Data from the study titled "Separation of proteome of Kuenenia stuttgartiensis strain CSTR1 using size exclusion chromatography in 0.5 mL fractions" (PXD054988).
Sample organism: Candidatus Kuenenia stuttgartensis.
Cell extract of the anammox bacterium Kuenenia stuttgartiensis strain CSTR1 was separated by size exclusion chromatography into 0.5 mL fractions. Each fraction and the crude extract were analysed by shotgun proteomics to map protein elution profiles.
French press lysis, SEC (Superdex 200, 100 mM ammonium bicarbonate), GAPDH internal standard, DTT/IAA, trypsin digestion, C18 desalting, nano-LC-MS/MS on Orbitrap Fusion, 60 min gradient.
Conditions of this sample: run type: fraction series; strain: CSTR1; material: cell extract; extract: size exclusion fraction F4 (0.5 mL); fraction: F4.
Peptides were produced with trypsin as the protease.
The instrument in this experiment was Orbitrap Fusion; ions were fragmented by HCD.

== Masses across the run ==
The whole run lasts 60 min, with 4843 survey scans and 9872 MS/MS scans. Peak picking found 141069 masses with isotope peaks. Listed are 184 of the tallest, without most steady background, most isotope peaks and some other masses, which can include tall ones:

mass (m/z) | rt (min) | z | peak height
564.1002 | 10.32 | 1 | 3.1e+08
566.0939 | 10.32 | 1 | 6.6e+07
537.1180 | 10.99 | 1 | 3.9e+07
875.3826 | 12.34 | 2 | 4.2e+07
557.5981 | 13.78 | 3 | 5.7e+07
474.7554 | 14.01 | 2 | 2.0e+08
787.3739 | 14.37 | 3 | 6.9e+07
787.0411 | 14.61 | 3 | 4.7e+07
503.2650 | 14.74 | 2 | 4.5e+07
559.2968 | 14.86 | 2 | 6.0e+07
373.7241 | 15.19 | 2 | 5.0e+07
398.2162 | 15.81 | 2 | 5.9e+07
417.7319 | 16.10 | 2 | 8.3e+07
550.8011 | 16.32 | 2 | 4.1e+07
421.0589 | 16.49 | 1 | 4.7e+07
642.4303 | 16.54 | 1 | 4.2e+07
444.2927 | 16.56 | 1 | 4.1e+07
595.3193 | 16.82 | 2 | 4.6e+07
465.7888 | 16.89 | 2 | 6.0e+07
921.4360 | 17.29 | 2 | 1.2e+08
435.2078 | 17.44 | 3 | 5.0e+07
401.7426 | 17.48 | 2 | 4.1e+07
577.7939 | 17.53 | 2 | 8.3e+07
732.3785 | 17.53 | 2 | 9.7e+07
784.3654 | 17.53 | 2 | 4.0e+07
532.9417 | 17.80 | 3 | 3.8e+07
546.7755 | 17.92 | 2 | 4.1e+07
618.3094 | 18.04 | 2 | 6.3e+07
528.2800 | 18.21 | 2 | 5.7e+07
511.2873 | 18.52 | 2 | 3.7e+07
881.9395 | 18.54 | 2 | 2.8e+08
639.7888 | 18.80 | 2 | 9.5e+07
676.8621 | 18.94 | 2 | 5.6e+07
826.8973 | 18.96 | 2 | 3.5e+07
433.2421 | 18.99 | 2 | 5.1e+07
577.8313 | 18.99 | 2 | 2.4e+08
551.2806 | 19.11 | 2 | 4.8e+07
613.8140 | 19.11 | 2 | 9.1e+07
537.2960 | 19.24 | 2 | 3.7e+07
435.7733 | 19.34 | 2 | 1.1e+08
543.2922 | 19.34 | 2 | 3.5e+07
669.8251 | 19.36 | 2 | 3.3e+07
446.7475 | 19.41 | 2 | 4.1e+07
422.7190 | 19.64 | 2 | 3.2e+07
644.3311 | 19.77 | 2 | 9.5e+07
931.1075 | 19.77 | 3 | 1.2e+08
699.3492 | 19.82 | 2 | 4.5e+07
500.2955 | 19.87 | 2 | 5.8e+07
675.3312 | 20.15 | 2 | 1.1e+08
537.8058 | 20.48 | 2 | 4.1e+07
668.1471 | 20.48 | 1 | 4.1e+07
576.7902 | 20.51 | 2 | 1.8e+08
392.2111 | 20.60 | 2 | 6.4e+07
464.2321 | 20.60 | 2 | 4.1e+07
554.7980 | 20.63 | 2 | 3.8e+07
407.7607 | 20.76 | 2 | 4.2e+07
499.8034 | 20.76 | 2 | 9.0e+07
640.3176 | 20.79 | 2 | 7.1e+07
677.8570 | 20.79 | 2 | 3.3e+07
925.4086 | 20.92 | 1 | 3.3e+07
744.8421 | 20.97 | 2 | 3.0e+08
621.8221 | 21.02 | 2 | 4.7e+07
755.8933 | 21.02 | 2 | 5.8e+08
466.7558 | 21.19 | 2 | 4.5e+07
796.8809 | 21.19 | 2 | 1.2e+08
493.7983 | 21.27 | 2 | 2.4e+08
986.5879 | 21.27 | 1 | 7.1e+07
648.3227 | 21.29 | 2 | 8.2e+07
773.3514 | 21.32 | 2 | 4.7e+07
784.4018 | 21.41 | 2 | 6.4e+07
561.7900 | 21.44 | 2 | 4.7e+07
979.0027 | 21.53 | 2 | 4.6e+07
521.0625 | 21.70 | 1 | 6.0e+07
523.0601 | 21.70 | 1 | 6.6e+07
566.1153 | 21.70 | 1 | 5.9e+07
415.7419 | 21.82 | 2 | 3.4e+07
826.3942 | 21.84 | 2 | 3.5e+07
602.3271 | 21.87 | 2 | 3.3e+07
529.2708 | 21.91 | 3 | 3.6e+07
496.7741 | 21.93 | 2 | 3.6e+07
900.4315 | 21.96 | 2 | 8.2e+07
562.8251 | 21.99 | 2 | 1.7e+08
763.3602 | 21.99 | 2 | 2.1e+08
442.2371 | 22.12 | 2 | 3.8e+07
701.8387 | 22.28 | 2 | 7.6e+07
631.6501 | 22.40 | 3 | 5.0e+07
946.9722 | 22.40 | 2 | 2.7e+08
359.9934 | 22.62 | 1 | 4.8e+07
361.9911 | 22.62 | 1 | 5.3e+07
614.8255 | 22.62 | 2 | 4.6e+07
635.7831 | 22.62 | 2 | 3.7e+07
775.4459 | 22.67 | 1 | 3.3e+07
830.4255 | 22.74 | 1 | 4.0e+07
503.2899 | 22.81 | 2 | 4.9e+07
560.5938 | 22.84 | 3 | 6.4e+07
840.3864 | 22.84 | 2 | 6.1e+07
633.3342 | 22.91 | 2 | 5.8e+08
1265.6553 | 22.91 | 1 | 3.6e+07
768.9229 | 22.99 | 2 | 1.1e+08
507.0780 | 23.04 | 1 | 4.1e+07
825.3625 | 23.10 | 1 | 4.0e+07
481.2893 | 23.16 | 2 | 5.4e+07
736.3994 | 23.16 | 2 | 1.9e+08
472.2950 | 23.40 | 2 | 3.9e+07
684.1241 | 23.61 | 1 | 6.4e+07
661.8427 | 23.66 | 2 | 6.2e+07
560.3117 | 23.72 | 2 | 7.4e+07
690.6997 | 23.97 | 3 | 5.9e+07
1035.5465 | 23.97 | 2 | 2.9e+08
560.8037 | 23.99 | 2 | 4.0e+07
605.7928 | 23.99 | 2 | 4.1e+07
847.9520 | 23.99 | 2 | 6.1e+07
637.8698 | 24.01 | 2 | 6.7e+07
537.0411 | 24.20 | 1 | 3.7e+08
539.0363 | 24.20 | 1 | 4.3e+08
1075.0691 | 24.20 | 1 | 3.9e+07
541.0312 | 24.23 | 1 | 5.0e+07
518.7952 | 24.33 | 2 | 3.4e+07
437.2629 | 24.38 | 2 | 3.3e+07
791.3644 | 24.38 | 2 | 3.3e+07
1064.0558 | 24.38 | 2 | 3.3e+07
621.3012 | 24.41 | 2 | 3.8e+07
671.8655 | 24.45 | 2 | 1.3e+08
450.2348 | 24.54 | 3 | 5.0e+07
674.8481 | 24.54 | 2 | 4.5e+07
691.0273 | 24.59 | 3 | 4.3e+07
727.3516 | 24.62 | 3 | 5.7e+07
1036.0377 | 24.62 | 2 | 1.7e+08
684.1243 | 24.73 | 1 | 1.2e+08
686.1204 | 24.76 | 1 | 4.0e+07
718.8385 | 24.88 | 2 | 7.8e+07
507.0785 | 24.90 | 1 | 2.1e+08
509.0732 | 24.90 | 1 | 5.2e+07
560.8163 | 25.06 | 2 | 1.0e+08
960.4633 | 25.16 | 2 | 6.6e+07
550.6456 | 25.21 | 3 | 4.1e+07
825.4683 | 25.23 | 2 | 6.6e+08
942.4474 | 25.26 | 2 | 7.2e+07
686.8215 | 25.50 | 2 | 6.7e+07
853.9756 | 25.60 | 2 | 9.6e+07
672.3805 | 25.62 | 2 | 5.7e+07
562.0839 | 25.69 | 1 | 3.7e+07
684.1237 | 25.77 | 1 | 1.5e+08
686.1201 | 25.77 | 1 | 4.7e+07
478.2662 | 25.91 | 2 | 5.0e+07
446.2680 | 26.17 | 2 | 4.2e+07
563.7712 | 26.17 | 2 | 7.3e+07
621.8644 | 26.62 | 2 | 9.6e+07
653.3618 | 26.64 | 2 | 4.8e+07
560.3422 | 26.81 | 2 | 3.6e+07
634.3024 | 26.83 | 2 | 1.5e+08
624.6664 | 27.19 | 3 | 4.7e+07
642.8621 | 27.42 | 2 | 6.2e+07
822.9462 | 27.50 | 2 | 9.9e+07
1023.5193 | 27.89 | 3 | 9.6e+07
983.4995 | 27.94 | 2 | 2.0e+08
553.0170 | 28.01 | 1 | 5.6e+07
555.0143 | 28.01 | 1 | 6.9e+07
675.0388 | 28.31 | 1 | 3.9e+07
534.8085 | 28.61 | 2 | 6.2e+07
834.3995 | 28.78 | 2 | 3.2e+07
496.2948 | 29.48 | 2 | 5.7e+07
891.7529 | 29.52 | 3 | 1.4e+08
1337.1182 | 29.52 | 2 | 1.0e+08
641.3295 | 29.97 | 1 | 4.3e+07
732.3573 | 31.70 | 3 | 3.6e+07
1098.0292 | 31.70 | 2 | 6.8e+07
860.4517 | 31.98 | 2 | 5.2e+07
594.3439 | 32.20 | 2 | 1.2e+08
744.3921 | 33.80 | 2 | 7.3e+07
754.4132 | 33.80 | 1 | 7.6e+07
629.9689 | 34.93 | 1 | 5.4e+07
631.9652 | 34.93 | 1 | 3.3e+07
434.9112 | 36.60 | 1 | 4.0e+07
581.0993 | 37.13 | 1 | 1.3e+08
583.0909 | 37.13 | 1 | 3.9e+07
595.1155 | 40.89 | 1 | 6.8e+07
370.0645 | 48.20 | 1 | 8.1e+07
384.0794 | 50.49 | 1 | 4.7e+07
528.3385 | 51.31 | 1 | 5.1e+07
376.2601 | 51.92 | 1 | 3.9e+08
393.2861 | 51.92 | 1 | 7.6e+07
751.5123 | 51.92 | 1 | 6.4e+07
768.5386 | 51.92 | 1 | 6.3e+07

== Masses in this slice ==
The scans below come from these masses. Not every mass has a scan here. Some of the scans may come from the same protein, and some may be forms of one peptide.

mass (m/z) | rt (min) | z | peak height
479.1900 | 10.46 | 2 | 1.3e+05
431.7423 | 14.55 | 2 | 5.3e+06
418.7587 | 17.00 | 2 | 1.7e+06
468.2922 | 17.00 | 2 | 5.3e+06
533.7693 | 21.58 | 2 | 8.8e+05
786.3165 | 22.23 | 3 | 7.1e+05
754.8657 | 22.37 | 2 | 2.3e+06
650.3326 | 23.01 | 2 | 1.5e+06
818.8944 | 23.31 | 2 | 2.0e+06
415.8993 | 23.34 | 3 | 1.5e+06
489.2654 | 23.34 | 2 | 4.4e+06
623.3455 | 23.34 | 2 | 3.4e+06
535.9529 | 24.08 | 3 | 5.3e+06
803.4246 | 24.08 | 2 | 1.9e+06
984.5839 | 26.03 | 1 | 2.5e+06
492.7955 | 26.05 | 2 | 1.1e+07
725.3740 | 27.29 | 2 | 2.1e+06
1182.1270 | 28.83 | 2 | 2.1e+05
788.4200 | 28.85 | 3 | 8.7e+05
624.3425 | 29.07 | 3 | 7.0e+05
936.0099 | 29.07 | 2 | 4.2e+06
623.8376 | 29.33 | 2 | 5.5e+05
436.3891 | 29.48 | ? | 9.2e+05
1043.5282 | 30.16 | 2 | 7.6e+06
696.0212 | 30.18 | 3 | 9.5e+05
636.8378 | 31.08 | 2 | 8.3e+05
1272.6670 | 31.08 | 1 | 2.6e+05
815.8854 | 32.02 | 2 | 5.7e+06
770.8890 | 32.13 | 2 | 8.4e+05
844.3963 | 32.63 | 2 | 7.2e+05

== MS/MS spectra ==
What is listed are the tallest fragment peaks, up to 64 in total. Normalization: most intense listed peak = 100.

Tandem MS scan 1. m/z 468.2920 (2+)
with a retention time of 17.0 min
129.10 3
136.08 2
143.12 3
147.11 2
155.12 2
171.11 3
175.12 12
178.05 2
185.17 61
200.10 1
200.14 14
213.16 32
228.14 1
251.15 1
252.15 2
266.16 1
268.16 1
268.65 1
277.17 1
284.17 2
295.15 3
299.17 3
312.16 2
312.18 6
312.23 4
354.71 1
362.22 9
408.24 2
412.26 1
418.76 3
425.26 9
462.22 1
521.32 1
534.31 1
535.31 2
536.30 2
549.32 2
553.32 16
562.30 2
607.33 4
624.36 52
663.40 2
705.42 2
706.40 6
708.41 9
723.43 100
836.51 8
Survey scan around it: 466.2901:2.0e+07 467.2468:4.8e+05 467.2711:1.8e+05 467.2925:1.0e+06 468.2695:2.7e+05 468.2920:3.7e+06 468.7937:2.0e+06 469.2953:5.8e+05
Matches:
1. VIVAQLHR (99%)
Fragment matches:
m/z 175.12: y1
m/z 312.18: y2
m/z 425.26: y3
m/z 553.32: y4
m/z 277.17: y4^2
m/z 624.36: y5
m/z 723.43: y6
m/z 362.22: y6^2
m/z 836.51: y7
m/z 418.76: y7^2
m/z 213.16: b2
m/z 312.23: b3
m/z 295.15: y2-17
m/z 408.24: y3-17
m/z 535.31: y4-18
m/z 536.30: y4-17
m/z 268.65: y4-17^2
m/z 607.33: y5-17
m/z 706.40: y6-17
m/z 185.17: a2
m/z 143.12: int VA-28
m/z 171.11: int VA
m/z 200.10: int AQ
m/z 251.15: int LH
m/z 299.17: int VAQ
m/z 412.26: int IVAQ

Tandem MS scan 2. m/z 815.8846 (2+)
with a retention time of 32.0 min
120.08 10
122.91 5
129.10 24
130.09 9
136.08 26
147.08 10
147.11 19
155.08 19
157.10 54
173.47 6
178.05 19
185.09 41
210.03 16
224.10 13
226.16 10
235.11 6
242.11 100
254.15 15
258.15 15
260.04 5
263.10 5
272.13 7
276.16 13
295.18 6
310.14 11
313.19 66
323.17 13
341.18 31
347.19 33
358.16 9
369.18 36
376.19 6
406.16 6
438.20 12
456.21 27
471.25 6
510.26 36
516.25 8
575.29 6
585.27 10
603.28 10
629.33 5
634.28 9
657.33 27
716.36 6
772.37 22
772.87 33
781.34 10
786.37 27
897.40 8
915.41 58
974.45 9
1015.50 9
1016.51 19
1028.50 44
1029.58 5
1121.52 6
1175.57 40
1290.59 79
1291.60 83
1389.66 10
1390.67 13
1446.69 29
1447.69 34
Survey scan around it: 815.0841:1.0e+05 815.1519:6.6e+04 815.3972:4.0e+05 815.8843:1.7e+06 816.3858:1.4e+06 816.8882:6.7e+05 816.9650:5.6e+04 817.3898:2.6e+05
Matches:
1. SPGVDFIEEFYAEK (99%)
Fragment matches:
m/z 147.11: y1
m/z 276.16: y2
m/z 347.19: y3
m/z 510.26: y4
m/z 657.33: y5
m/z 786.37: y6
m/z 915.41: y7
m/z 1028.50: y8
m/z 1175.57: y9
m/z 1290.59: y10
m/z 1389.66: y11
m/z 1446.69: y12
m/z 772.37: y13^2
m/z 185.09: b2
m/z 242.11: b3
m/z 341.18: b4
m/z 456.21: b5
m/z 603.28: b6
m/z 716.36: b7
m/z 974.45: b9
m/z 1121.52: b10
m/z 129.10: y1-18
m/z 130.09: y1-17
m/z 258.15: y2-18
m/z 897.40: y7-18
m/z 224.10: b3-18
m/z 323.17: b4-18
m/z 438.20: b5-18
m/z 585.27: b6-18
m/z 157.10: a2
m/z 313.19: a4
m/z 575.29: a6
m/z 155.08: int PG
m/z 235.11: int YA
m/z 254.15: int PGV
m/z 263.10: int DF
m/z 272.13: int GVD
m/z 369.18: int PGVD
m/z 376.19: int DFI
m/z 406.16: int EEF
m/z 516.25: int PGVDF
m/z 629.33: int PGVDFI
m/z 120.08: immonium F
m/z 136.08: immonium Y
m/z 772.87: y13^2 isotope
m/z 1291.60: y10 isotope
m/z 1390.67: y11 isotope
m/z 1447.69: y12 isotope

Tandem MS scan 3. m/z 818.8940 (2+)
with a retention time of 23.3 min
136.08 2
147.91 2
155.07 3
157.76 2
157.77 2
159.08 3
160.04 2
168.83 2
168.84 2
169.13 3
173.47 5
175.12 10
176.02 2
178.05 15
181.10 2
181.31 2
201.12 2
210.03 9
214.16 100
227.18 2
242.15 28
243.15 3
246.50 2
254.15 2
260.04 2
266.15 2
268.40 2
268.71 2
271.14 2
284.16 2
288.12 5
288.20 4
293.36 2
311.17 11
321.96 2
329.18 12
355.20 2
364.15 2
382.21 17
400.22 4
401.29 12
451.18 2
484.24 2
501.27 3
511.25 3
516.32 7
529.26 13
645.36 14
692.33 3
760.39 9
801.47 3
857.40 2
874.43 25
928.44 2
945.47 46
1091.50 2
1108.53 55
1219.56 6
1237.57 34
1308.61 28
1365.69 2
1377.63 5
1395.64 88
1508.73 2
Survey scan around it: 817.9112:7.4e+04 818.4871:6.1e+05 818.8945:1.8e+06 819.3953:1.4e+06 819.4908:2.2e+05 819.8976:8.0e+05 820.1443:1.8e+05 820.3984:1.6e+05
Matches:
1. [+57.0215]-ALSAEYANDEDIIR (85%)
2. anything else (15%)
Fragment matches:
m/z 175.12: y1
m/z 288.20: y2
m/z 401.29: y3
m/z 516.32: y4
m/z 645.36: y5
m/z 760.39: y6
m/z 874.43: y7
m/z 945.47: y8
m/z 1108.53: y9
m/z 1237.57: y10
m/z 1308.61: y11
m/z 1395.64: y12
m/z 1508.73: y13
m/z 242.15: b2
m/z 329.18: b3
m/z 400.22: b4
m/z 529.26: b5
m/z 692.33: b6
m/z 857.40: y7-17
m/z 928.44: y8-17
m/z 1091.50: y9-17
m/z 1219.56: y10-18
m/z 1377.63: y12-18
m/z 311.17: b3-18
m/z 382.21: b4-18
m/z 511.25: b5-18
m/z 214.16: a2
m/z 501.27: a5
m/z 159.08: int SA
m/z 201.12: int LS
m/z 227.18: int II
m/z 288.12: int SAE
m/z 364.15: int AEY
m/z 451.18: int SAEY
m/z 136.08: immonium Y

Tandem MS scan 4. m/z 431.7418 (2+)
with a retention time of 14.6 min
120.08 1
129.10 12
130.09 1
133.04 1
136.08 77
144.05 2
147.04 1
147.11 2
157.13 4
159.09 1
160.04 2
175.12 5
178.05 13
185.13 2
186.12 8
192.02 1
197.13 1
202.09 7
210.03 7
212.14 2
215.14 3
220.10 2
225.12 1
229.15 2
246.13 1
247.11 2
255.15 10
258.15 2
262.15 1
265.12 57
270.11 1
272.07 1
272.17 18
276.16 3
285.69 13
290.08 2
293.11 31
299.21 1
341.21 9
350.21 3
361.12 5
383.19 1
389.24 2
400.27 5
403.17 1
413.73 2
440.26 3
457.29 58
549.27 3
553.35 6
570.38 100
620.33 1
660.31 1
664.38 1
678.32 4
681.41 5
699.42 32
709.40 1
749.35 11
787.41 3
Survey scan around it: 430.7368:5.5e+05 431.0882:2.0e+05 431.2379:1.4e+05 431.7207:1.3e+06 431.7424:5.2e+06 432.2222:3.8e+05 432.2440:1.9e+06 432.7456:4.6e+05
Matches:
1. YELGKPR (99%)
Fragment matches:
m/z 175.12: y1
m/z 272.17: y2
m/z 400.27: y3
m/z 457.29: y4
m/z 229.15: y4^2
m/z 570.38: y5
m/z 285.69: y5^2
m/z 699.42: y6
m/z 350.21: y6^2
m/z 293.11: b2
m/z 255.15: y2-17
m/z 440.26: y4-17
m/z 553.35: y5-17
m/z 681.41: y6-18
m/z 341.21: y6-18^2
m/z 265.12: a2
m/z 186.12: int GK
m/z 299.21: int LGK
m/z 136.08: immonium Y
Likely co-fragmented peptide: IAEC[+57.0215]IEK (2+, m/z 431.72): y1 147.11, b2 185.13, y2 276.16, y3 389.24, y4 549.27, y5 678.32, y6 749.35

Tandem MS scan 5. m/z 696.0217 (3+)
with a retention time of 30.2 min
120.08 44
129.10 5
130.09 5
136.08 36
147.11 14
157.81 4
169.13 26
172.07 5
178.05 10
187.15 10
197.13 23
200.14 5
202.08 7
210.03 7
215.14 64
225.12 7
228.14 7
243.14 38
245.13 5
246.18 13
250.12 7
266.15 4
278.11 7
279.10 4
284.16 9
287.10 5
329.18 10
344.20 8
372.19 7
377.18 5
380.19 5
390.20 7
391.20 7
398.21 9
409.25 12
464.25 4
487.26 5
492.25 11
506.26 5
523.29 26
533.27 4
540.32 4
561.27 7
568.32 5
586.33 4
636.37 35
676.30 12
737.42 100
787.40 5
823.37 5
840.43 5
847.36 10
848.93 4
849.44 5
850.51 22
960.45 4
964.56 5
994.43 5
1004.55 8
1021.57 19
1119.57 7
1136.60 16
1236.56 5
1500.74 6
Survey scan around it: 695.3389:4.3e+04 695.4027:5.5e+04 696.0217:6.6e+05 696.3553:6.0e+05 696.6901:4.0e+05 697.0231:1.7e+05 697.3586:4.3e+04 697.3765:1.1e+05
Matches:
1. EIFPVSNYDGNITLNYVK (99%)
Fragment matches:
m/z 147.11: y1
m/z 246.18: y2
m/z 409.25: y3
m/z 523.29: y4
m/z 636.37: y5
m/z 737.42: y6
m/z 850.51: y7
m/z 964.56: y8
m/z 1021.57: y9
m/z 1136.60: y10
m/z 1500.74: y13
m/z 848.93: y15^2
m/z 243.14: b2
m/z 390.20: b3
m/z 487.26: b4
m/z 586.33: b5
m/z 787.40: b7
m/z 1236.56: b11
m/z 129.10: y1-18
m/z 130.09: y1-17
m/z 506.26: y4-17
m/z 1004.55: y9-17
m/z 1119.57: y10-17
m/z 840.43: y15-17^2
m/z 225.12: b2-18
m/z 372.19: b3-18
m/z 568.32: b5-18
m/z 215.14: a2
m/z 169.13: int PV-28
m/z 172.07: int GN
m/z 197.13: int PV
m/z 200.14: int NI-28
m/z 202.08: int SN
m/z 228.14: int NI
m/z 245.13: int FP
m/z 250.12: int NY-28
m/z 266.15: int PVS-18
m/z 278.11: int NY
m/z 279.10: int YD
m/z 284.16: int PVS
m/z 287.10: int DGN
m/z 329.18: int NIT
m/z 344.20: int FPV
m/z 377.18: int NYV
m/z 391.20: int LNY
m/z 398.21: int PVSN
m/z 492.25: int TLNY
m/z 561.27: int PVSNY
m/z 676.30: int PVSNYD
m/z 120.08: immonium F
m/z 136.08: immonium Y
m/z 849.44: y15^2 isotope

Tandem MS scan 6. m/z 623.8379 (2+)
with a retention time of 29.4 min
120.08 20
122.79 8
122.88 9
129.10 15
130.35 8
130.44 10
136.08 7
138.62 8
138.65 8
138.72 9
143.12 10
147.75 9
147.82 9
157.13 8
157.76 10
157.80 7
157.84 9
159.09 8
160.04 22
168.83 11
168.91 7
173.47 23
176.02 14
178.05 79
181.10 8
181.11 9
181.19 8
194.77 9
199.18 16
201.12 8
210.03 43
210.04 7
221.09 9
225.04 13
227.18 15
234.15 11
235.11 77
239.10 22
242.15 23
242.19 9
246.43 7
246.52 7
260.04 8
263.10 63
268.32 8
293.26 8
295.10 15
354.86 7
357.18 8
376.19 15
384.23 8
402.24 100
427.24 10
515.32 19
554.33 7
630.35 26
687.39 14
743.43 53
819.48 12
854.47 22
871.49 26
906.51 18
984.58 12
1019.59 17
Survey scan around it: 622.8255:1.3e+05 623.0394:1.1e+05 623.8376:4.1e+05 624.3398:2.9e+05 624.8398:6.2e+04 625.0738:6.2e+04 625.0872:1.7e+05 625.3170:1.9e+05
Matches:
1. DFLQLDIPASK (99%)
Fragment matches:
m/z 234.15: y2
m/z 402.24: y4
m/z 515.32: y5
m/z 630.35: y6
m/z 743.43: y7
m/z 871.49: y8
m/z 984.58: y9
m/z 263.10: b2
m/z 376.19: b3
m/z 129.10: y1-18
m/z 384.23: y4-18
m/z 854.47: y8-17
m/z 427.24: y8-18^2
m/z 235.11: a2
m/z 242.15: int LQ
m/z 357.18: int QLD
m/z 120.08: immonium F

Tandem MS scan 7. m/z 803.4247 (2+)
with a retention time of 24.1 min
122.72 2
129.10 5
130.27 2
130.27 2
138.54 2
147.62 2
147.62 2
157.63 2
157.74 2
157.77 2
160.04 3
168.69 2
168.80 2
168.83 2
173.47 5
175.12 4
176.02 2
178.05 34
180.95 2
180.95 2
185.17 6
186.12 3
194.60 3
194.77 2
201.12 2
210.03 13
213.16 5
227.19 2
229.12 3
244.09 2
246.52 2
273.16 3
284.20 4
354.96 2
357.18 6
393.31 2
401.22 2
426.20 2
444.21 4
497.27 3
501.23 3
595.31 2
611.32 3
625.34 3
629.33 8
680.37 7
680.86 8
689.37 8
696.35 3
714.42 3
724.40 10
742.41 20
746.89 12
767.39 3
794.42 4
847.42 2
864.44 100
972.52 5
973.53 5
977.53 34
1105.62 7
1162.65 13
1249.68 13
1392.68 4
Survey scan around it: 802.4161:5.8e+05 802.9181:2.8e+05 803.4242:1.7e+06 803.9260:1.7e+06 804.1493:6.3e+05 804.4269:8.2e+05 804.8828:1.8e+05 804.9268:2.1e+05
Matches:
1. IDQSGKLPATC[+57.0215]FLR (99%)
Fragment matches:
m/z 175.12: y1
m/z 595.31: y4
m/z 696.35: y5
m/z 767.39: y6
m/z 864.44: y7
m/z 977.53: y8
m/z 1105.62: y9
m/z 1162.65: y10
m/z 1249.68: y11
m/z 625.34: y11^2
m/z 689.37: y12^2
m/z 746.89: y13^2
m/z 229.12: b2
m/z 357.18: b3
m/z 444.21: b4
m/z 501.23: b5
m/z 629.33: b6
m/z 742.41: b7
m/z 847.42: y7-17
m/z 680.37: y12-18^2
m/z 680.86: y12-17^2
m/z 426.20: b4-18
m/z 611.32: b6-18
m/z 724.40: b7-18
m/z 497.27: b10-18^2
m/z 201.12: a2
m/z 714.42: a7
m/z 794.42: precursor-18^2
m/z 186.12: int GK
m/z 244.09: int DQ
m/z 273.16: int SGK
m/z 401.22: int QSGK

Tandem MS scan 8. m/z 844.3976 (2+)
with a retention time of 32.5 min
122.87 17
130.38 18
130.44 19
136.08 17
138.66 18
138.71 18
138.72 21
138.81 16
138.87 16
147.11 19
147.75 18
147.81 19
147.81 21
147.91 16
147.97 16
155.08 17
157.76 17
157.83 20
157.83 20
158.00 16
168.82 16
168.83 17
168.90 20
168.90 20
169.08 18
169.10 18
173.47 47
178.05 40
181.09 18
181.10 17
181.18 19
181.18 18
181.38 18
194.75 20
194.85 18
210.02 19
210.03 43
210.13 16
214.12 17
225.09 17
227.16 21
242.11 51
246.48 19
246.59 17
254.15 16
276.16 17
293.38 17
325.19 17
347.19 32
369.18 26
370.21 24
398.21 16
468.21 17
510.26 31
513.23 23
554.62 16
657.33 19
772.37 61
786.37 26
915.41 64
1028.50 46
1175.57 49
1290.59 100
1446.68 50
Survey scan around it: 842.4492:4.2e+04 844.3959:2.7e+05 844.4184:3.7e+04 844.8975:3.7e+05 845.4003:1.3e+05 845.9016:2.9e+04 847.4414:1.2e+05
Compared with scan 2, this peptide measures about 57.03 Da heavier. The peaks in common include that scan's y5, y6, y7, y8, y9, y10, y12 and y13^2. Shifted by that mass: that scan's b2 to 242.11, b4 to 398.21, b5 to 513.23.
Matches:
1. [+57.0215]-SPGVDFIEEFYAEK (55%)
2. anything else (45%)
Fragment matches:
m/z 147.11: y1
m/z 276.16: y2
m/z 347.19: y3
m/z 510.26: y4
m/z 657.33: y5
m/z 786.37: y6
m/z 915.41: y7
m/z 1028.50: y8
m/z 1175.57: y9
m/z 1290.59: y10
m/z 1446.68: y12
m/z 772.37: y13^2
m/z 242.11: b2
m/z 398.21: b4
m/z 513.23: b5
m/z 214.12: a2
m/z 370.21: a4
m/z 155.08: int PG
m/z 254.15: int PGV
m/z 369.18: int PGVD
m/z 136.08: immonium Y

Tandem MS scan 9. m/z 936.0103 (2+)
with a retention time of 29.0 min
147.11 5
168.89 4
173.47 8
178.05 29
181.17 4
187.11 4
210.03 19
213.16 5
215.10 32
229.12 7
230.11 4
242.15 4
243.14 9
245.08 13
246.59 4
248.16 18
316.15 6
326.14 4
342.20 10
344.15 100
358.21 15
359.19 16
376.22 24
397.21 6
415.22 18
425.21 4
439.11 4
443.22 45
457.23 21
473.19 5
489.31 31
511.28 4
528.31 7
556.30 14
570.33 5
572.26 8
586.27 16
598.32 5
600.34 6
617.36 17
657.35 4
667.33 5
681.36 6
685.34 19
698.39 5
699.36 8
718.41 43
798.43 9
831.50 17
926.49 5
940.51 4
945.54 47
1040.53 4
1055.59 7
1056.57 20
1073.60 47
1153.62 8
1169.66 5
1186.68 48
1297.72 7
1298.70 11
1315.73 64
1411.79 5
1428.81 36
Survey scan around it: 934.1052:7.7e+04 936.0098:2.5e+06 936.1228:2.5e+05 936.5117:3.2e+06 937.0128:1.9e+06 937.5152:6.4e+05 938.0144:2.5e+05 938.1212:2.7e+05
Matches:
1. VDEVIELQNLTQIQTK (99%)
Fragment matches:
m/z 147.11: y1
m/z 248.16: y2
m/z 376.22: y3
m/z 489.31: y4
m/z 617.36: y5
m/z 718.41: y6
m/z 831.50: y7
m/z 945.54: y8
m/z 1073.60: y9
m/z 1186.68: y10
m/z 1315.73: y11
m/z 1428.81: y12
m/z 215.10: b2
m/z 344.15: b3
m/z 443.22: b4
m/z 556.30: b5
m/z 685.34: b6
m/z 798.43: b7
m/z 926.49: b8
m/z 1040.53: b9
m/z 1153.62: b10
m/z 358.21: y3-18
m/z 359.19: y3-17
m/z 600.34: y5-17
m/z 1055.59: y9-18
m/z 1056.57: y9-17
m/z 1169.66: y10-17
m/z 1297.72: y11-18
m/z 1298.70: y11-17
m/z 1411.79: y12-17
m/z 326.14: b3-18
m/z 425.21: b4-18
m/z 667.33: b6-18
m/z 187.11: a2
m/z 316.15: a3
m/z 415.22: a4
m/z 528.31: a5
m/z 657.35: a6
m/z 213.16: int VI
m/z 229.12: int EV
m/z 230.11: int TQ
m/z 242.15: int LQ
m/z 243.14: int IE
m/z 245.08: int DE
m/z 342.20: int EVI
m/z 457.23: int DEVI

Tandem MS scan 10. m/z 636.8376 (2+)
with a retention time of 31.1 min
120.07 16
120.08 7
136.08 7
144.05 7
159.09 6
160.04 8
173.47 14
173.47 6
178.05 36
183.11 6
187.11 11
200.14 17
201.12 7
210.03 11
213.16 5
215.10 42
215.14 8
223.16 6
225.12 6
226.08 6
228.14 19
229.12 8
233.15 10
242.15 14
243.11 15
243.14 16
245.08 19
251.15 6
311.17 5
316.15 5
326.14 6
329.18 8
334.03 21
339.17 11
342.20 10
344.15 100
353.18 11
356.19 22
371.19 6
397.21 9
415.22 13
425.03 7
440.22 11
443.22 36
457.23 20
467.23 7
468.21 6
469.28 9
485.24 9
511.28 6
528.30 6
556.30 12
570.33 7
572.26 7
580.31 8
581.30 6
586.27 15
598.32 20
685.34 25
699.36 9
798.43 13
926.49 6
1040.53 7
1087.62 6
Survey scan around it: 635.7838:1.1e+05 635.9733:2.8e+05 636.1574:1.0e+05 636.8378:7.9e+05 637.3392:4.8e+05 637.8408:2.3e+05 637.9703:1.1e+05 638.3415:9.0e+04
Compared with scan 9, the neutral mass is about 598.35 Da lighter. Shared peaks include that scan's b2, b3, b4, b5, b6, b7, b8 and b9. Moved by the same mass: scan 9's y6 to 120.07 (y1 here), y7 to 233.15 (y2 here).
Matches:
1. VDEVIELQNLT (99%)
Fragment matches:
m/z 120.07: y1
m/z 233.15: y2
m/z 215.10: b2
m/z 344.15: b3
m/z 443.22: b4
m/z 556.30: b5
m/z 685.34: b6
m/z 798.43: b7
m/z 926.49: b8
m/z 1040.53: b9
m/z 215.14: y2-18
m/z 329.18: y3-18
m/z 570.33: y5-18
m/z 326.14: b3-18
m/z 187.11: a2
m/z 316.15: a3
m/z 415.22: a4
m/z 528.30: a5
m/z 342.20: int EVI
m/z 353.18: int ELQ-18
m/z 356.19: int LQN
m/z 371.19: int ELQ
m/z 457.23: int DEVI
m/z 469.28: int LQNL
m/z 485.24: int ELQN

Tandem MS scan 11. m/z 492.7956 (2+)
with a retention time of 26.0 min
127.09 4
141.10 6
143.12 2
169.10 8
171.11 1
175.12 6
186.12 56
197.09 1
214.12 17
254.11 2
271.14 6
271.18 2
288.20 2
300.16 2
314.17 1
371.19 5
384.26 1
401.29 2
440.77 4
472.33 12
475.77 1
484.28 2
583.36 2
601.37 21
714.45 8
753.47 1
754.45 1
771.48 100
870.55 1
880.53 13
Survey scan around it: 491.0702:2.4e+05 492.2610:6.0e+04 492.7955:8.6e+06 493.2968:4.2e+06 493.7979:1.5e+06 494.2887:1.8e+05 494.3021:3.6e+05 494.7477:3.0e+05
Matches:
1. NVGIEAILR (99%)
Fragment matches:
m/z 175.12: y1
m/z 288.20: y2
m/z 401.29: y3
m/z 472.33: y4
m/z 601.37: y5
m/z 714.45: y6
m/z 771.48: y7
m/z 870.55: y8
m/z 214.12: b2
m/z 271.14: b3
m/z 271.18: y2-17
m/z 384.26: y3-17
m/z 583.36: y5-18
m/z 753.47: y7-18
m/z 754.45: y7-17
m/z 197.09: b2-17
m/z 254.11: b3-17
m/z 186.12: a2
m/z 484.28: precursor-17^2
m/z 143.12: int GI-28
m/z 171.11: int GI
m/z 300.16: int GIE
m/z 314.17: int IEA
m/z 371.19: int GIEA

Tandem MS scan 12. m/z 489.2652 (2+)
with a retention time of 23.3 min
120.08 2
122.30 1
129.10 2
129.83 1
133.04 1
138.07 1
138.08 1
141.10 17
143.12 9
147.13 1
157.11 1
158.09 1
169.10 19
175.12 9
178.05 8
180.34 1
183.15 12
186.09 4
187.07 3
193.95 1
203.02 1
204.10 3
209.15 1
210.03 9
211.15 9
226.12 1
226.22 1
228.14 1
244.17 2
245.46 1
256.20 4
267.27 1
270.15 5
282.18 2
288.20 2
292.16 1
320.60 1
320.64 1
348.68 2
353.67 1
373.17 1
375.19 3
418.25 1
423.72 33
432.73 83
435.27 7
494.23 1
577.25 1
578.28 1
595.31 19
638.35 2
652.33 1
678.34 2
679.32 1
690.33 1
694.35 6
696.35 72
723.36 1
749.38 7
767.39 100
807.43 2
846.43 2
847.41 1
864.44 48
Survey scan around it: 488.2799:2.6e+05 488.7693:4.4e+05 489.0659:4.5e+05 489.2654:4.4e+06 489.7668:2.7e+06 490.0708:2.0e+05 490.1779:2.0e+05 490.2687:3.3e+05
Compared with scan 7, the neutral mass is about 628.32 Da lighter. Recurring here: that scan's y1, y4, y5, y6 and y7. Moved by the same mass, divided by the ion's charge: scan 7's y13^2 to 432.73 (y7^2 here).
Matches:
1. LPATC[+57.0215]FLR (99%)
Fragment matches:
m/z 175.12: y1
m/z 288.20: y2
m/z 435.27: y3
m/z 595.31: y4
m/z 696.35: y5
m/z 348.68: y5^2
m/z 767.39: y6
m/z 864.44: y7
m/z 432.73: y7^2
m/z 211.15: b2
m/z 282.18: b3
m/z 690.33: b6
m/z 158.09: y1-17
m/z 418.25: y3-17
m/z 578.28: y4-17
m/z 678.34: y5-18
m/z 679.32: y5-17
m/z 749.38: y6-18
m/z 375.19: y6-18^2
m/z 846.43: y7-18
m/z 847.41: y7-17
m/z 423.72: y7-18^2
m/z 183.15: a2
m/z 141.10: int PA-28
m/z 169.10: int PA
m/z 270.15: int PAT
m/z 577.25: int PATC[+57.0215]F
m/z 120.08: immonium F
m/z 133.04: immonium C(cam)

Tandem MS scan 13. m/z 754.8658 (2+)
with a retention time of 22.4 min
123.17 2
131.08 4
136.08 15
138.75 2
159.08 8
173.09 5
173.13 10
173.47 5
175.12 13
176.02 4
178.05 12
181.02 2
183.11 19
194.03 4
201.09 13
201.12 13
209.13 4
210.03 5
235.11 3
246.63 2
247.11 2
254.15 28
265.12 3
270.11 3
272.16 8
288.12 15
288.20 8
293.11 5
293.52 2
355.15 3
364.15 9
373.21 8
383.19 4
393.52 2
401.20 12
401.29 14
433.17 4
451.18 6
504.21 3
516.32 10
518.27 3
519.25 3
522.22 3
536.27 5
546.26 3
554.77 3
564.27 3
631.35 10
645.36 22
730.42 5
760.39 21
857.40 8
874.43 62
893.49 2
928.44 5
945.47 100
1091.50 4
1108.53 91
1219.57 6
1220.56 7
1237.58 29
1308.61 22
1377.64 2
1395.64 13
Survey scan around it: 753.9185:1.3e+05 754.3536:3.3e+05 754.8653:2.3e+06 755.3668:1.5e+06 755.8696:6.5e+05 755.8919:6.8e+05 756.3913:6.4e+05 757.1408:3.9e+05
Against scan 3, the neutral mass is about 128.06 Da lighter. Recurring here: that scan's y5, y6, y7, y8, y9, y10, y11 and y12. Moved by the same mass: that scan's b3 to 201.12 (b2 here), b4 to 272.16 (b3 here), b5 to 401.20 (b4 here), b6 to 564.27 (b5 here).
Matches:
1. LSAEYANDEDIIR (99%)
Fragment matches:
m/z 175.12: y1
m/z 288.20: y2
m/z 401.29: y3
m/z 516.32: y4
m/z 645.36: y5
m/z 760.39: y6
m/z 874.43: y7
m/z 945.47: y8
m/z 1108.53: y9
m/z 554.77: y9^2
m/z 1237.58: y10
m/z 1308.61: y11
m/z 1395.64: y12
m/z 201.12: b2
m/z 272.16: b3
m/z 401.20: b4
m/z 564.27: b5
m/z 857.40: y7-17
m/z 928.44: y8-17
m/z 1091.50: y9-17
m/z 1219.57: y10-18
m/z 1220.56: y10-17
m/z 1377.64: y12-18
m/z 183.11: b2-18
m/z 254.15: b3-18
m/z 383.19: b4-18
m/z 546.26: b5-18
m/z 173.13: a2
m/z 373.21: a4
m/z 536.27: a5
m/z 131.08: int SA-28
m/z 159.08: int SA
m/z 173.09: int AE-28
m/z 201.09: int AE
m/z 235.11: int YA
m/z 265.12: int EY-28
m/z 270.11: int SAE-18
m/z 288.12: int SAE
m/z 293.11: int EY
m/z 364.15: int AEY
m/z 451.18: int SAEY
m/z 136.08: immonium Y

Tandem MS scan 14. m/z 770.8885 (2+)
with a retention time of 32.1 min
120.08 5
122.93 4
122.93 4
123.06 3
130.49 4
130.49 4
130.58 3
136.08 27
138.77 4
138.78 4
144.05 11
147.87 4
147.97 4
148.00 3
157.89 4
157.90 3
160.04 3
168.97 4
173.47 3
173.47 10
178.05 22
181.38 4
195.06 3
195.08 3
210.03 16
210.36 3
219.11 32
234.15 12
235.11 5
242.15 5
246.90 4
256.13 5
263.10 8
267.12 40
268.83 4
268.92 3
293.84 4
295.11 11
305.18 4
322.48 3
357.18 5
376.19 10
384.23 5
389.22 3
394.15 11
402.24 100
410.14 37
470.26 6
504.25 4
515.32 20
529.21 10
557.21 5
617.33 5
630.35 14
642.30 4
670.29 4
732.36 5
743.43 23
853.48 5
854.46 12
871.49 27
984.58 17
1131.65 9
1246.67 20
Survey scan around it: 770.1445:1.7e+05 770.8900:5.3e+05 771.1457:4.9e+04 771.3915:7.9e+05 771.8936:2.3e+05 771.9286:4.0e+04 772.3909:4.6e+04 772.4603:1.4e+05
Compared with scan 6, this peptide measures about 294.10 Da heavier. Shared peaks include that scan's y2, y4, y5, y6, y7, y8 and y9. Moved by the same mass: that scan's b2 to 557.21 (b4 here), b3 to 670.29 (b5 here).
Matches:
1. YMDFLQLDIPASK (99%)
Fragment matches:
m/z 234.15: y2
m/z 305.18: y3
m/z 402.24: y4
m/z 515.32: y5
m/z 630.35: y6
m/z 743.43: y7
m/z 871.49: y8
m/z 984.58: y9
m/z 1131.65: y10
m/z 1246.67: y11
m/z 295.11: b2
m/z 410.14: b3
m/z 557.21: b4
m/z 670.29: b5
m/z 384.23: y4-18
m/z 853.48: y8-18
m/z 854.46: y8-17
m/z 267.12: a2
m/z 529.21: a4
m/z 642.30: a5
m/z 235.11: int DF-28
m/z 242.15: int LQ
m/z 256.13: int PAS
m/z 263.10: int DF
m/z 357.18: int QLD
m/z 376.19: int DFL
m/z 389.22: int FLQ
m/z 394.15: int MDF
m/z 470.26: int LQLD
m/z 504.25: int DFLQ
m/z 120.08: immonium F
m/z 136.08: immonium Y

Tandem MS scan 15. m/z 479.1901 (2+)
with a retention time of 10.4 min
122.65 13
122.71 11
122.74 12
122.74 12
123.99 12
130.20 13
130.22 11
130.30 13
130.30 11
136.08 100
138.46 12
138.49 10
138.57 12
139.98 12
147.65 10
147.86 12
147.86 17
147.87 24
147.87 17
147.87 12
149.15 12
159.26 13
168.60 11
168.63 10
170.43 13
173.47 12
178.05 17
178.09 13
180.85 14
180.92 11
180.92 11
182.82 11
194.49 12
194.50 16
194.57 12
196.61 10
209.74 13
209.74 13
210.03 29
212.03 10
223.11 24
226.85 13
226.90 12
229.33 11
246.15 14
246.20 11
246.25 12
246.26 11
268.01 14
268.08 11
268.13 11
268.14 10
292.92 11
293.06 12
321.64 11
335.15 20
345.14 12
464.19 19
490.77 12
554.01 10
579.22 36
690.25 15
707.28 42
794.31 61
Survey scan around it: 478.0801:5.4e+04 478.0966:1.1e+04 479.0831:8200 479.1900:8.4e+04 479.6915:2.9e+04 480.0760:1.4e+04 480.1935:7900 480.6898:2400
Matches:
1. YSQDEC[+57.0215]R (99%)
Fragment matches:
m/z 335.15: y2
m/z 464.19: y3
m/z 579.22: y4
m/z 707.28: y5
m/z 794.31: y6
m/z 690.25: y5-17
m/z 345.14: y5-18^2
m/z 223.11: a2
m/z 136.08: immonium Y

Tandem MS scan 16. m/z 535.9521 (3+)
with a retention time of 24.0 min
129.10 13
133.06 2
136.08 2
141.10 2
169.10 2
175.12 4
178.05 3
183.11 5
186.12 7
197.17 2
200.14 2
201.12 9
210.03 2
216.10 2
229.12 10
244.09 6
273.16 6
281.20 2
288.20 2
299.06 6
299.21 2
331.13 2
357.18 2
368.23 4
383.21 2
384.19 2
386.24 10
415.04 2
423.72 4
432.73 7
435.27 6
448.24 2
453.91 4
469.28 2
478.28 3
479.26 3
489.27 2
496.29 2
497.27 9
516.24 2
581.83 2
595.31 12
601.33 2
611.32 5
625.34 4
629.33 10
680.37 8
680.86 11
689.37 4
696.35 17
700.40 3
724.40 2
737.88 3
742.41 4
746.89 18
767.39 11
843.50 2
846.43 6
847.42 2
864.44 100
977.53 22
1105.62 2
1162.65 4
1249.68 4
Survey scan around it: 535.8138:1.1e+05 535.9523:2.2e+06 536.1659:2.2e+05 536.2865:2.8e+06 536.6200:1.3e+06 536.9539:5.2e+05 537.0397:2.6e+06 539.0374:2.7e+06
The same neutral mass as scan 7, at another charge and at about the same time. Recurring here: that scan's y7, y8, y9, y10, y11, y11^2, y12^2 and y13^2.
Matches:
1. IDQSGKLPATC[+57.0215]FLR (99%)
Fragment matches:
m/z 175.12: y1
m/z 288.20: y2
m/z 435.27: y3
m/z 595.31: y4
m/z 696.35: y5
m/z 767.39: y6
m/z 864.44: y7
m/z 432.73: y7^2
m/z 977.53: y8
m/z 489.27: y8^2
m/z 1105.62: y9
m/z 1162.65: y10
m/z 581.83: y10^2
m/z 1249.68: y11
m/z 625.34: y11^2
m/z 689.37: y12^2
m/z 746.89: y13^2
m/z 229.12: b2
m/z 357.18: b3
m/z 629.33: b6
m/z 742.41: b7
m/z 846.43: y7-18
m/z 847.42: y7-17
m/z 423.72: y7-18^2
m/z 680.37: y12-18^2
m/z 680.86: y12-17^2
m/z 737.88: y13-18^2
m/z 611.32: b6-18
m/z 724.40: b7-18
m/z 497.27: b10-18^2
m/z 201.12: a2
m/z 601.33: a6
m/z 141.10: int PA-28
m/z 169.10: int PA
m/z 186.12: int GK
m/z 216.10: int QS
m/z 244.09: int DQ
m/z 273.16: int SGK
m/z 299.21: int GKL
m/z 331.13: int DQS
m/z 386.24: int SGKL

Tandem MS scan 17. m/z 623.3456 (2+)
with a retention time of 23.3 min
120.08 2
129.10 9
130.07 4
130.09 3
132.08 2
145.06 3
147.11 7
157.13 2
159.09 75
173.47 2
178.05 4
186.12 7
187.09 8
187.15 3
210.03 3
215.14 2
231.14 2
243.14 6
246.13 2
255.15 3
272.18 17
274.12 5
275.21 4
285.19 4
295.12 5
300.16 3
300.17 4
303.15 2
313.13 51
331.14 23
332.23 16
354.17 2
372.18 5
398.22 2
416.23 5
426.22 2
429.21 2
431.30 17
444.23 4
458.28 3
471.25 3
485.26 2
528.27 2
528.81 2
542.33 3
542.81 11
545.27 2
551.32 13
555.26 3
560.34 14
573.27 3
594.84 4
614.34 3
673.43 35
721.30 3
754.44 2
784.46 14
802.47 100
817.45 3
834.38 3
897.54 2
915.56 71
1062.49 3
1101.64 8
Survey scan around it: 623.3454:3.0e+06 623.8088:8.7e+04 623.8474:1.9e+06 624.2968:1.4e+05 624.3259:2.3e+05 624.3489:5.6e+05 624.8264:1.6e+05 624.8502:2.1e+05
Matches:
1. GSWIELEVGKK (99%)
Fragment matches:
m/z 147.11: y1
m/z 275.21: y2
m/z 332.23: y3
m/z 431.30: y4
m/z 560.34: y5
m/z 673.43: y6
m/z 802.47: y7
m/z 915.56: y8
m/z 458.28: y8^2
m/z 1101.64: y9
m/z 551.32: y9^2
m/z 594.84: y10^2
m/z 145.06: b2
m/z 331.14: b3
m/z 444.23: b4
m/z 573.27: b5
m/z 129.10: y1-18
m/z 130.09: y1-17
m/z 542.33: y5-18
m/z 784.46: y7-18
m/z 897.54: y8-18
m/z 542.81: y9-17^2
m/z 313.13: b3-18
m/z 426.22: b4-18
m/z 555.26: b5-18
m/z 303.15: a3
m/z 416.23: a4
m/z 545.27: a5
m/z 614.34: precursor-18^2
m/z 186.12: int GK
m/z 215.14: int IE-28
m/z 243.14: int IE
m/z 246.13: int SW-28
m/z 272.18: int WI-28
m/z 274.12: int SW
m/z 285.19: int VGK
m/z 300.17: int WI
m/z 354.17: int ELE-18
m/z 372.18: int ELE
m/z 429.21: int WIE
m/z 471.25: int ELEV
m/z 485.26: int IELE
m/z 159.09: immonium W

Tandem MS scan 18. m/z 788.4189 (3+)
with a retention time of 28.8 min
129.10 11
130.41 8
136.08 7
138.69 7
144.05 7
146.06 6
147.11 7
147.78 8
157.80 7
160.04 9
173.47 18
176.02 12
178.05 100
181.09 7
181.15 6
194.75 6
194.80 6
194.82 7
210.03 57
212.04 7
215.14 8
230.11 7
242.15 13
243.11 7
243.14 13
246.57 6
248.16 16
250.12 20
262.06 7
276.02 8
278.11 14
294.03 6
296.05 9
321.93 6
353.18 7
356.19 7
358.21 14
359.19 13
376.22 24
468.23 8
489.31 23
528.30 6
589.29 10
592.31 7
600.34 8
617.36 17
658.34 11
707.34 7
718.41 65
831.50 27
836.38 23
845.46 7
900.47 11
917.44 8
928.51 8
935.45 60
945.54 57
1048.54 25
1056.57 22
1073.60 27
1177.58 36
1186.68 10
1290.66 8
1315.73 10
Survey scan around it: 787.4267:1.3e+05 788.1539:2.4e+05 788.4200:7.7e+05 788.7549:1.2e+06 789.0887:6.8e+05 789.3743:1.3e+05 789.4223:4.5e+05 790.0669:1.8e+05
Relative to scan 9, the neutral mass is about 492.23 Da heavier. Recurring here: scan 9's y4, y5, y6, y7, y8, y9, y10 and y11. Shifted by that mass: scan 9's b2 to 707.34 (b6 here), b3 to 836.38 (b7 here), b4 to 935.45 (b8 here), b5 to 1048.54 (b9 here), b6 to 1177.58 (b10 here).
Matches:
1. NYSKVDEVIELQNLTQIQTK (99%)
Fragment matches:
m/z 147.11: y1
m/z 248.16: y2
m/z 376.22: y3
m/z 489.31: y4
m/z 617.36: y5
m/z 718.41: y6
m/z 831.50: y7
m/z 945.54: y8
m/z 1073.60: y9
m/z 1186.68: y10
m/z 1315.73: y11
m/z 278.11: b2
m/z 592.31: b5
m/z 707.34: b6
m/z 836.38: b7
m/z 935.45: b8
m/z 468.23: b8^2
m/z 1048.54: b9
m/z 1177.58: b10
m/z 589.29: b10^2
m/z 1290.66: b11
m/z 129.10: y1-18
m/z 358.21: y3-18
m/z 359.19: y3-17
m/z 600.34: y5-17
m/z 928.51: y8-17
m/z 1056.57: y9-17
m/z 528.30: y9-18^2
m/z 917.44: b8-18
m/z 250.12: a2
m/z 215.14: int LT
m/z 230.11: int TQ
m/z 242.15: int LQ
m/z 243.11: int QN
m/z 243.14: int IE
m/z 356.19: int LQN
m/z 136.08: immonium Y

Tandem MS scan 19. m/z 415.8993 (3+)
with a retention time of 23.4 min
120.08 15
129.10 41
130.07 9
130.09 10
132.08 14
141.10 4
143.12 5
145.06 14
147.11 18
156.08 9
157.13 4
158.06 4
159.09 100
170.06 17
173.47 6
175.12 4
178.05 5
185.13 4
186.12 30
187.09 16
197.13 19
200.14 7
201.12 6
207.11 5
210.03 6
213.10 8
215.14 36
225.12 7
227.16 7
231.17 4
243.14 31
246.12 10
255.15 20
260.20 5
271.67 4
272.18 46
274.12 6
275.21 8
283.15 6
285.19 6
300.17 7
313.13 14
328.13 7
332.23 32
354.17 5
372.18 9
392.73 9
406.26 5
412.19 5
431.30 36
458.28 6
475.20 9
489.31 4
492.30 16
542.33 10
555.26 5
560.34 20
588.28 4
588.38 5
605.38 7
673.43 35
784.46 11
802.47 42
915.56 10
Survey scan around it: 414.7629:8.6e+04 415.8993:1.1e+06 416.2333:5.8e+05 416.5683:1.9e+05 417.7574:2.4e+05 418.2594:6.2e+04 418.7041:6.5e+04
Same neutral mass as scan 17, in a different charge state and at about the same time. Shared peaks include scan 17's y2, y3, y4, y5, y6, y7, y8 and y8^2.
Matches:
1. GSWIELEVGKK (99%)
Fragment matches:
m/z 147.11: y1
m/z 275.21: y2
m/z 332.23: y3
m/z 431.30: y4
m/z 560.34: y5
m/z 673.43: y6
m/z 802.47: y7
m/z 915.56: y8
m/z 458.28: y8^2
m/z 145.06: b2
m/z 129.10: y1-18
m/z 130.09: y1-17
m/z 542.33: y5-18
m/z 271.67: y5-18^2
m/z 784.46: y7-18
m/z 392.73: y7-18^2
m/z 313.13: b3-18
m/z 555.26: b5-18
m/z 186.12: int GK
m/z 215.14: int IE-28
m/z 225.12: int IE-18
m/z 243.14: int IE
m/z 246.12: int SW-28
m/z 272.18: int WI-28
m/z 274.12: int SW
m/z 285.19: int VGK
m/z 300.17: int WI
m/z 354.17: int ELE-18
m/z 372.18: int ELE
m/z 159.09: immonium W

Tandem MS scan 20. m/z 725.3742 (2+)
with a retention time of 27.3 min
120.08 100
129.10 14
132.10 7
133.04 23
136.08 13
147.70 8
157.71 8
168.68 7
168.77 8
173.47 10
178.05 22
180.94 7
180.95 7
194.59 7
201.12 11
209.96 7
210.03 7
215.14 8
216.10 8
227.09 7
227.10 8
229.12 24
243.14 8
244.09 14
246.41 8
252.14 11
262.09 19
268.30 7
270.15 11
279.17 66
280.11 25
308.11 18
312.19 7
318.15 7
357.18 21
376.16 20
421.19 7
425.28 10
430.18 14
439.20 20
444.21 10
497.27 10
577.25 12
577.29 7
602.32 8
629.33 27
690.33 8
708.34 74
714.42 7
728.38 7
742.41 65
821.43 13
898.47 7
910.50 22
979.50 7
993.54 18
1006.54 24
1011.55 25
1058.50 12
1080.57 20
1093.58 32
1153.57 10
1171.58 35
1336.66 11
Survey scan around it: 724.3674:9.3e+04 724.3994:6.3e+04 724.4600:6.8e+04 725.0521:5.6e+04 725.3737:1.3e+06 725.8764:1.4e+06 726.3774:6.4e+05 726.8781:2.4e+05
Against scan 16, this peptide measures about 156.10 Da lighter. Recurring here: scan 16's b2, b3, b6 and b7. Moved by the same mass: scan 16's y2 to 132.10 (y1 here), y3 to 279.17 (y2 here), y4 to 439.20 (y3 here), y7 to 708.34 (y6 here), y8 to 821.43 (y7 here).
Matches:
1. IDQSGKLPATC[+57.0215]FL (99%)
Fragment matches:
m/z 132.10: y1
m/z 279.17: y2
m/z 439.20: y3
m/z 708.34: y6
m/z 821.43: y7
m/z 1006.54: y9
m/z 1093.58: y10
m/z 1336.66: y12
m/z 229.12: b2
m/z 357.18: b3
m/z 444.21: b4
m/z 629.33: b6
m/z 742.41: b7
m/z 910.50: b9
m/z 1011.55: b10
m/z 1171.58: b11
m/z 421.19: y3-18
m/z 690.33: y6-18
m/z 602.32: y11-18^2
m/z 993.54: b10-18
m/z 497.27: b10-18^2
m/z 1153.57: b11-18
m/z 577.29: b11-18^2
m/z 201.12: a2
m/z 714.42: a7
m/z 216.10: int QS
m/z 244.09: int DQ
m/z 252.14: int PAT-18
m/z 262.09: int TC[+57.0215]
m/z 270.15: int PAT
m/z 280.11: int C[+57.0215]F-28
m/z 308.11: int C[+57.0215]F
m/z 430.18: int PATC[+57.0215]
m/z 577.25: int PATC[+57.0215]F
m/z 120.08: immonium F
m/z 133.04: immonium C(cam)

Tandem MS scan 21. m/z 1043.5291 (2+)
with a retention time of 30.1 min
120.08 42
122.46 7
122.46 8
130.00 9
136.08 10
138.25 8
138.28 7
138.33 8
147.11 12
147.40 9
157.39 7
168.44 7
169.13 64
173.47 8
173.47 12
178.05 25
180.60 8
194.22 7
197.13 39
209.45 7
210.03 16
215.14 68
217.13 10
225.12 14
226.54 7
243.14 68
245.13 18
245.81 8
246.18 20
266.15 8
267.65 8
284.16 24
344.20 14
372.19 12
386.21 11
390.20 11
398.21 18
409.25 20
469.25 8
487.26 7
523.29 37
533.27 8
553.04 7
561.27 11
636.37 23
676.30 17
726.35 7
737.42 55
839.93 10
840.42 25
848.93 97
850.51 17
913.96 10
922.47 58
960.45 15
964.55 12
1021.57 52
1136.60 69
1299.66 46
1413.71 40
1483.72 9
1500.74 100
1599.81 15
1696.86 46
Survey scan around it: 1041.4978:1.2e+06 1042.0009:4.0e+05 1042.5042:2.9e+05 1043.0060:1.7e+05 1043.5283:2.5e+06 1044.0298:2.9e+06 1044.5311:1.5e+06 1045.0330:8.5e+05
The same neutral mass as scan 5, at another charge and at about the same time. Shared peaks include scan 5's y5, y6, y7, y8, y9, y10, y13 and y15^2.
Matches:
1. EIFPVSNYDGNITLNYVK (99%)
Fragment matches:
m/z 147.11: y1
m/z 246.18: y2
m/z 409.25: y3
m/z 523.29: y4
m/z 636.37: y5
m/z 737.42: y6
m/z 850.51: y7
m/z 964.55: y8
m/z 1021.57: y9
m/z 1136.60: y10
m/z 1299.66: y11
m/z 1413.71: y12
m/z 1500.74: y13
m/z 1599.81: y14
m/z 1696.86: y15
m/z 848.93: y15^2
m/z 922.47: y16^2
m/z 243.14: b2
m/z 390.20: b3
m/z 487.26: b4
m/z 1483.72: y13-17
m/z 839.93: y15-18^2
m/z 840.42: y15-17^2
m/z 913.96: y16-17^2
m/z 225.12: b2-18
m/z 372.19: b3-18
m/z 469.25: b4-18
m/z 215.14: a2
m/z 169.13: int PV-28
m/z 197.13: int PV
m/z 217.13: int FP-28
m/z 245.13: int FP
m/z 266.15: int PVS-18
m/z 284.16: int PVS
m/z 344.20: int FPV
m/z 398.21: int PVSN
m/z 561.27: int PVSNY
m/z 676.30: int PVSNYD
m/z 120.08: immonium F
m/z 136.08: immonium Y

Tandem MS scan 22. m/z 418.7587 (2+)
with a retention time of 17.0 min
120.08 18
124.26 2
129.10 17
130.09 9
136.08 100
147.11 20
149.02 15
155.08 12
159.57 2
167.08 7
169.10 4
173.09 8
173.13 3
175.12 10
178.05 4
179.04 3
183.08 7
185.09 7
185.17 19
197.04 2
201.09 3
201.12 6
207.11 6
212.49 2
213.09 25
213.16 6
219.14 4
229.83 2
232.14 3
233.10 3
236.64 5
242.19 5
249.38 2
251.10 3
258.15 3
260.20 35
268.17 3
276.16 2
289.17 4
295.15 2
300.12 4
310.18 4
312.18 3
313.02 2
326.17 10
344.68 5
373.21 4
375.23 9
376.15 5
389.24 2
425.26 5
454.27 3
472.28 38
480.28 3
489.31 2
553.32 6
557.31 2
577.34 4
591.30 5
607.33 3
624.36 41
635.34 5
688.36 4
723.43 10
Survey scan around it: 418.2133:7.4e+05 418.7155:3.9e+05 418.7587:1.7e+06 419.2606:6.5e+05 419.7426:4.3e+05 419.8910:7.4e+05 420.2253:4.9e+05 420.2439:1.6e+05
Relative to scan 1, the neutral mass is about 99.07 Da lighter. The two peak together, so the shorter may have broken off the longer in the ion source. Recurring here: that scan's y1, y2, y3, y4, y5 and y6. Moved by the same mass: scan 1's b3 to 213.16 (b2 here).
Matches:
1. IVAQLHR (99%)
Fragment matches:
m/z 175.12: y1
m/z 312.18: y2
m/z 425.26: y3
m/z 553.32: y4
m/z 624.36: y5
m/z 723.43: y6
m/z 213.16: b2
m/z 295.15: y2-17
m/z 607.33: y5-17
m/z 185.17: a2

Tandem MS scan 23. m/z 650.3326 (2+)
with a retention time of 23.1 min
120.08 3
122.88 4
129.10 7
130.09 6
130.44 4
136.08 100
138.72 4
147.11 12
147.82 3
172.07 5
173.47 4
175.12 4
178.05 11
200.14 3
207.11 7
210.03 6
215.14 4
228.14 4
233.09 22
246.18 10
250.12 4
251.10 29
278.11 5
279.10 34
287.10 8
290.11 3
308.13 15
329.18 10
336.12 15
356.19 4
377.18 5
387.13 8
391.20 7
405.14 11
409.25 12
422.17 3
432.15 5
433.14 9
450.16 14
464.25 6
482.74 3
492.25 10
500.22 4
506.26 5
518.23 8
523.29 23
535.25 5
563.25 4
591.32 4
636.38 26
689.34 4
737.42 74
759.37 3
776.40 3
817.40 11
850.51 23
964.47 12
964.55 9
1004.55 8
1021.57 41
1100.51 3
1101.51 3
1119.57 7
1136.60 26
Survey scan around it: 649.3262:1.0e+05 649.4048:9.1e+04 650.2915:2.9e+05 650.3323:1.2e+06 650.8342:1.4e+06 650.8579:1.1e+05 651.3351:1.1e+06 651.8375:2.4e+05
Against scan 5, the neutral mass is about 786.39 Da lighter. The peaks in common include scan 5's y3, y4, y5, y6, y7, y8, y9 and y10. Shifted by that mass: scan 5's b11 to 450.16 (b4 here).
Matches:
1. YDGNITLNYVK (99%)
Fragment matches:
m/z 147.11: y1
m/z 246.18: y2
m/z 409.25: y3
m/z 523.29: y4
m/z 636.38: y5
m/z 737.42: y6
m/z 850.51: y7
m/z 964.55: y8
m/z 1021.57: y9
m/z 1136.60: y10
m/z 279.10: b2
m/z 336.12: b3
m/z 450.16: b4
m/z 563.25: b5
m/z 129.10: y1-18
m/z 130.09: y1-17
m/z 506.26: y4-17
m/z 1004.55: y9-17
m/z 1119.57: y10-17
m/z 432.15: b4-18
m/z 433.14: b4-17
m/z 759.37: b7-18
m/z 251.10: a2
m/z 308.13: a3
m/z 422.17: a4
m/z 535.25: a5
m/z 172.07: int GN
m/z 200.14: int NI-28
m/z 215.14: int IT
m/z 228.14: int NI
m/z 250.12: int NY-28
m/z 278.11: int NY
m/z 287.10: int DGN
m/z 329.18: int NIT
m/z 377.18: int NYV
m/z 391.20: int LNY
m/z 492.25: int TLNY
m/z 136.08: immonium Y

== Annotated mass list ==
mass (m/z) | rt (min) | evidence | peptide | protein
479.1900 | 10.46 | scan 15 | YSQDEC[+57.0215]R | rpoB
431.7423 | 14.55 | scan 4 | YELGKPR | rpoB
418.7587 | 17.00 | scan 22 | IVAQLHR | rpoB
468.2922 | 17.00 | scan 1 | VIVAQLHR | rpoB
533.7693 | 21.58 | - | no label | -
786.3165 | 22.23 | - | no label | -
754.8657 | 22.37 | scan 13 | LSAEYANDEDIIR | rpoB
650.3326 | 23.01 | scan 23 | YDGNITLNYVK | rpoB
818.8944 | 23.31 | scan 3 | [+57.0215]-ALSAEYANDEDIIR | rpoB
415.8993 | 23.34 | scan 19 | GSWIELEVGKK | rpoB
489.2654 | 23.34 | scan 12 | LPATC[+57.0215]FLR | rpoB
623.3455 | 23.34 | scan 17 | GSWIELEVGKK | rpoB
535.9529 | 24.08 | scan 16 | IDQSGKLPATC[+57.0215]FLR | rpoB
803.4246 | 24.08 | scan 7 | IDQSGKLPATC[+57.0215]FLR | rpoB
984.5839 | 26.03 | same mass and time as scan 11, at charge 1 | NVGIEAILR | rpoB
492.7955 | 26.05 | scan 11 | NVGIEAILR | rpoB
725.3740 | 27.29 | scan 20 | IDQSGKLPATC[+57.0215]FL | rpoB
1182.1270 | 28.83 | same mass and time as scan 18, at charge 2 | NYSKVDEVIELQNLTQIQTK | rpoB
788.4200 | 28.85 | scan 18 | NYSKVDEVIELQNLTQIQTK | rpoB
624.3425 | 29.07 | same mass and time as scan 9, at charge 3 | VDEVIELQNLTQIQTK | rpoB
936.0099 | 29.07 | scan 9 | VDEVIELQNLTQIQTK | rpoB
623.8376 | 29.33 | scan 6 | DFLQLDIPASK | rpoB
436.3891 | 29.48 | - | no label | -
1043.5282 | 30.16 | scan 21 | EIFPVSNYDGNITLNYVK | rpoB
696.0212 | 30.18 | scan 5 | EIFPVSNYDGNITLNYVK | rpoB
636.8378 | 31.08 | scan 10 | VDEVIELQNLT | rpoB
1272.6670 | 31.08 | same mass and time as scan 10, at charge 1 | VDEVIELQNLT | rpoB
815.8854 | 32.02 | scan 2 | SPGVDFIEEFYAEK | rpoB
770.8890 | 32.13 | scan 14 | YMDFLQLDIPASK | rpoB
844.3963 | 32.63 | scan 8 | [+57.0215]-SPGVDFIEEFYAEK (uncertain) | rpoB, if the peptide is right

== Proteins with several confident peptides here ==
- Scans 1, 2, 3, 4, 5, 6, 7, 9, 10, 11, 12, 13, 14, 15, 16, 17, 18, 19, 20, 21, 22 and 23: 19 peptides of DNA-directed RNA polymerase subunit beta (rpoB, Q1Q128, Kuenenia stuttgartiensis). These scans cover residues 5-24, 26-38, 41-81, 129-150, 162-172 and 179-206 of its 1230 residues. Scan 8 may belong here too.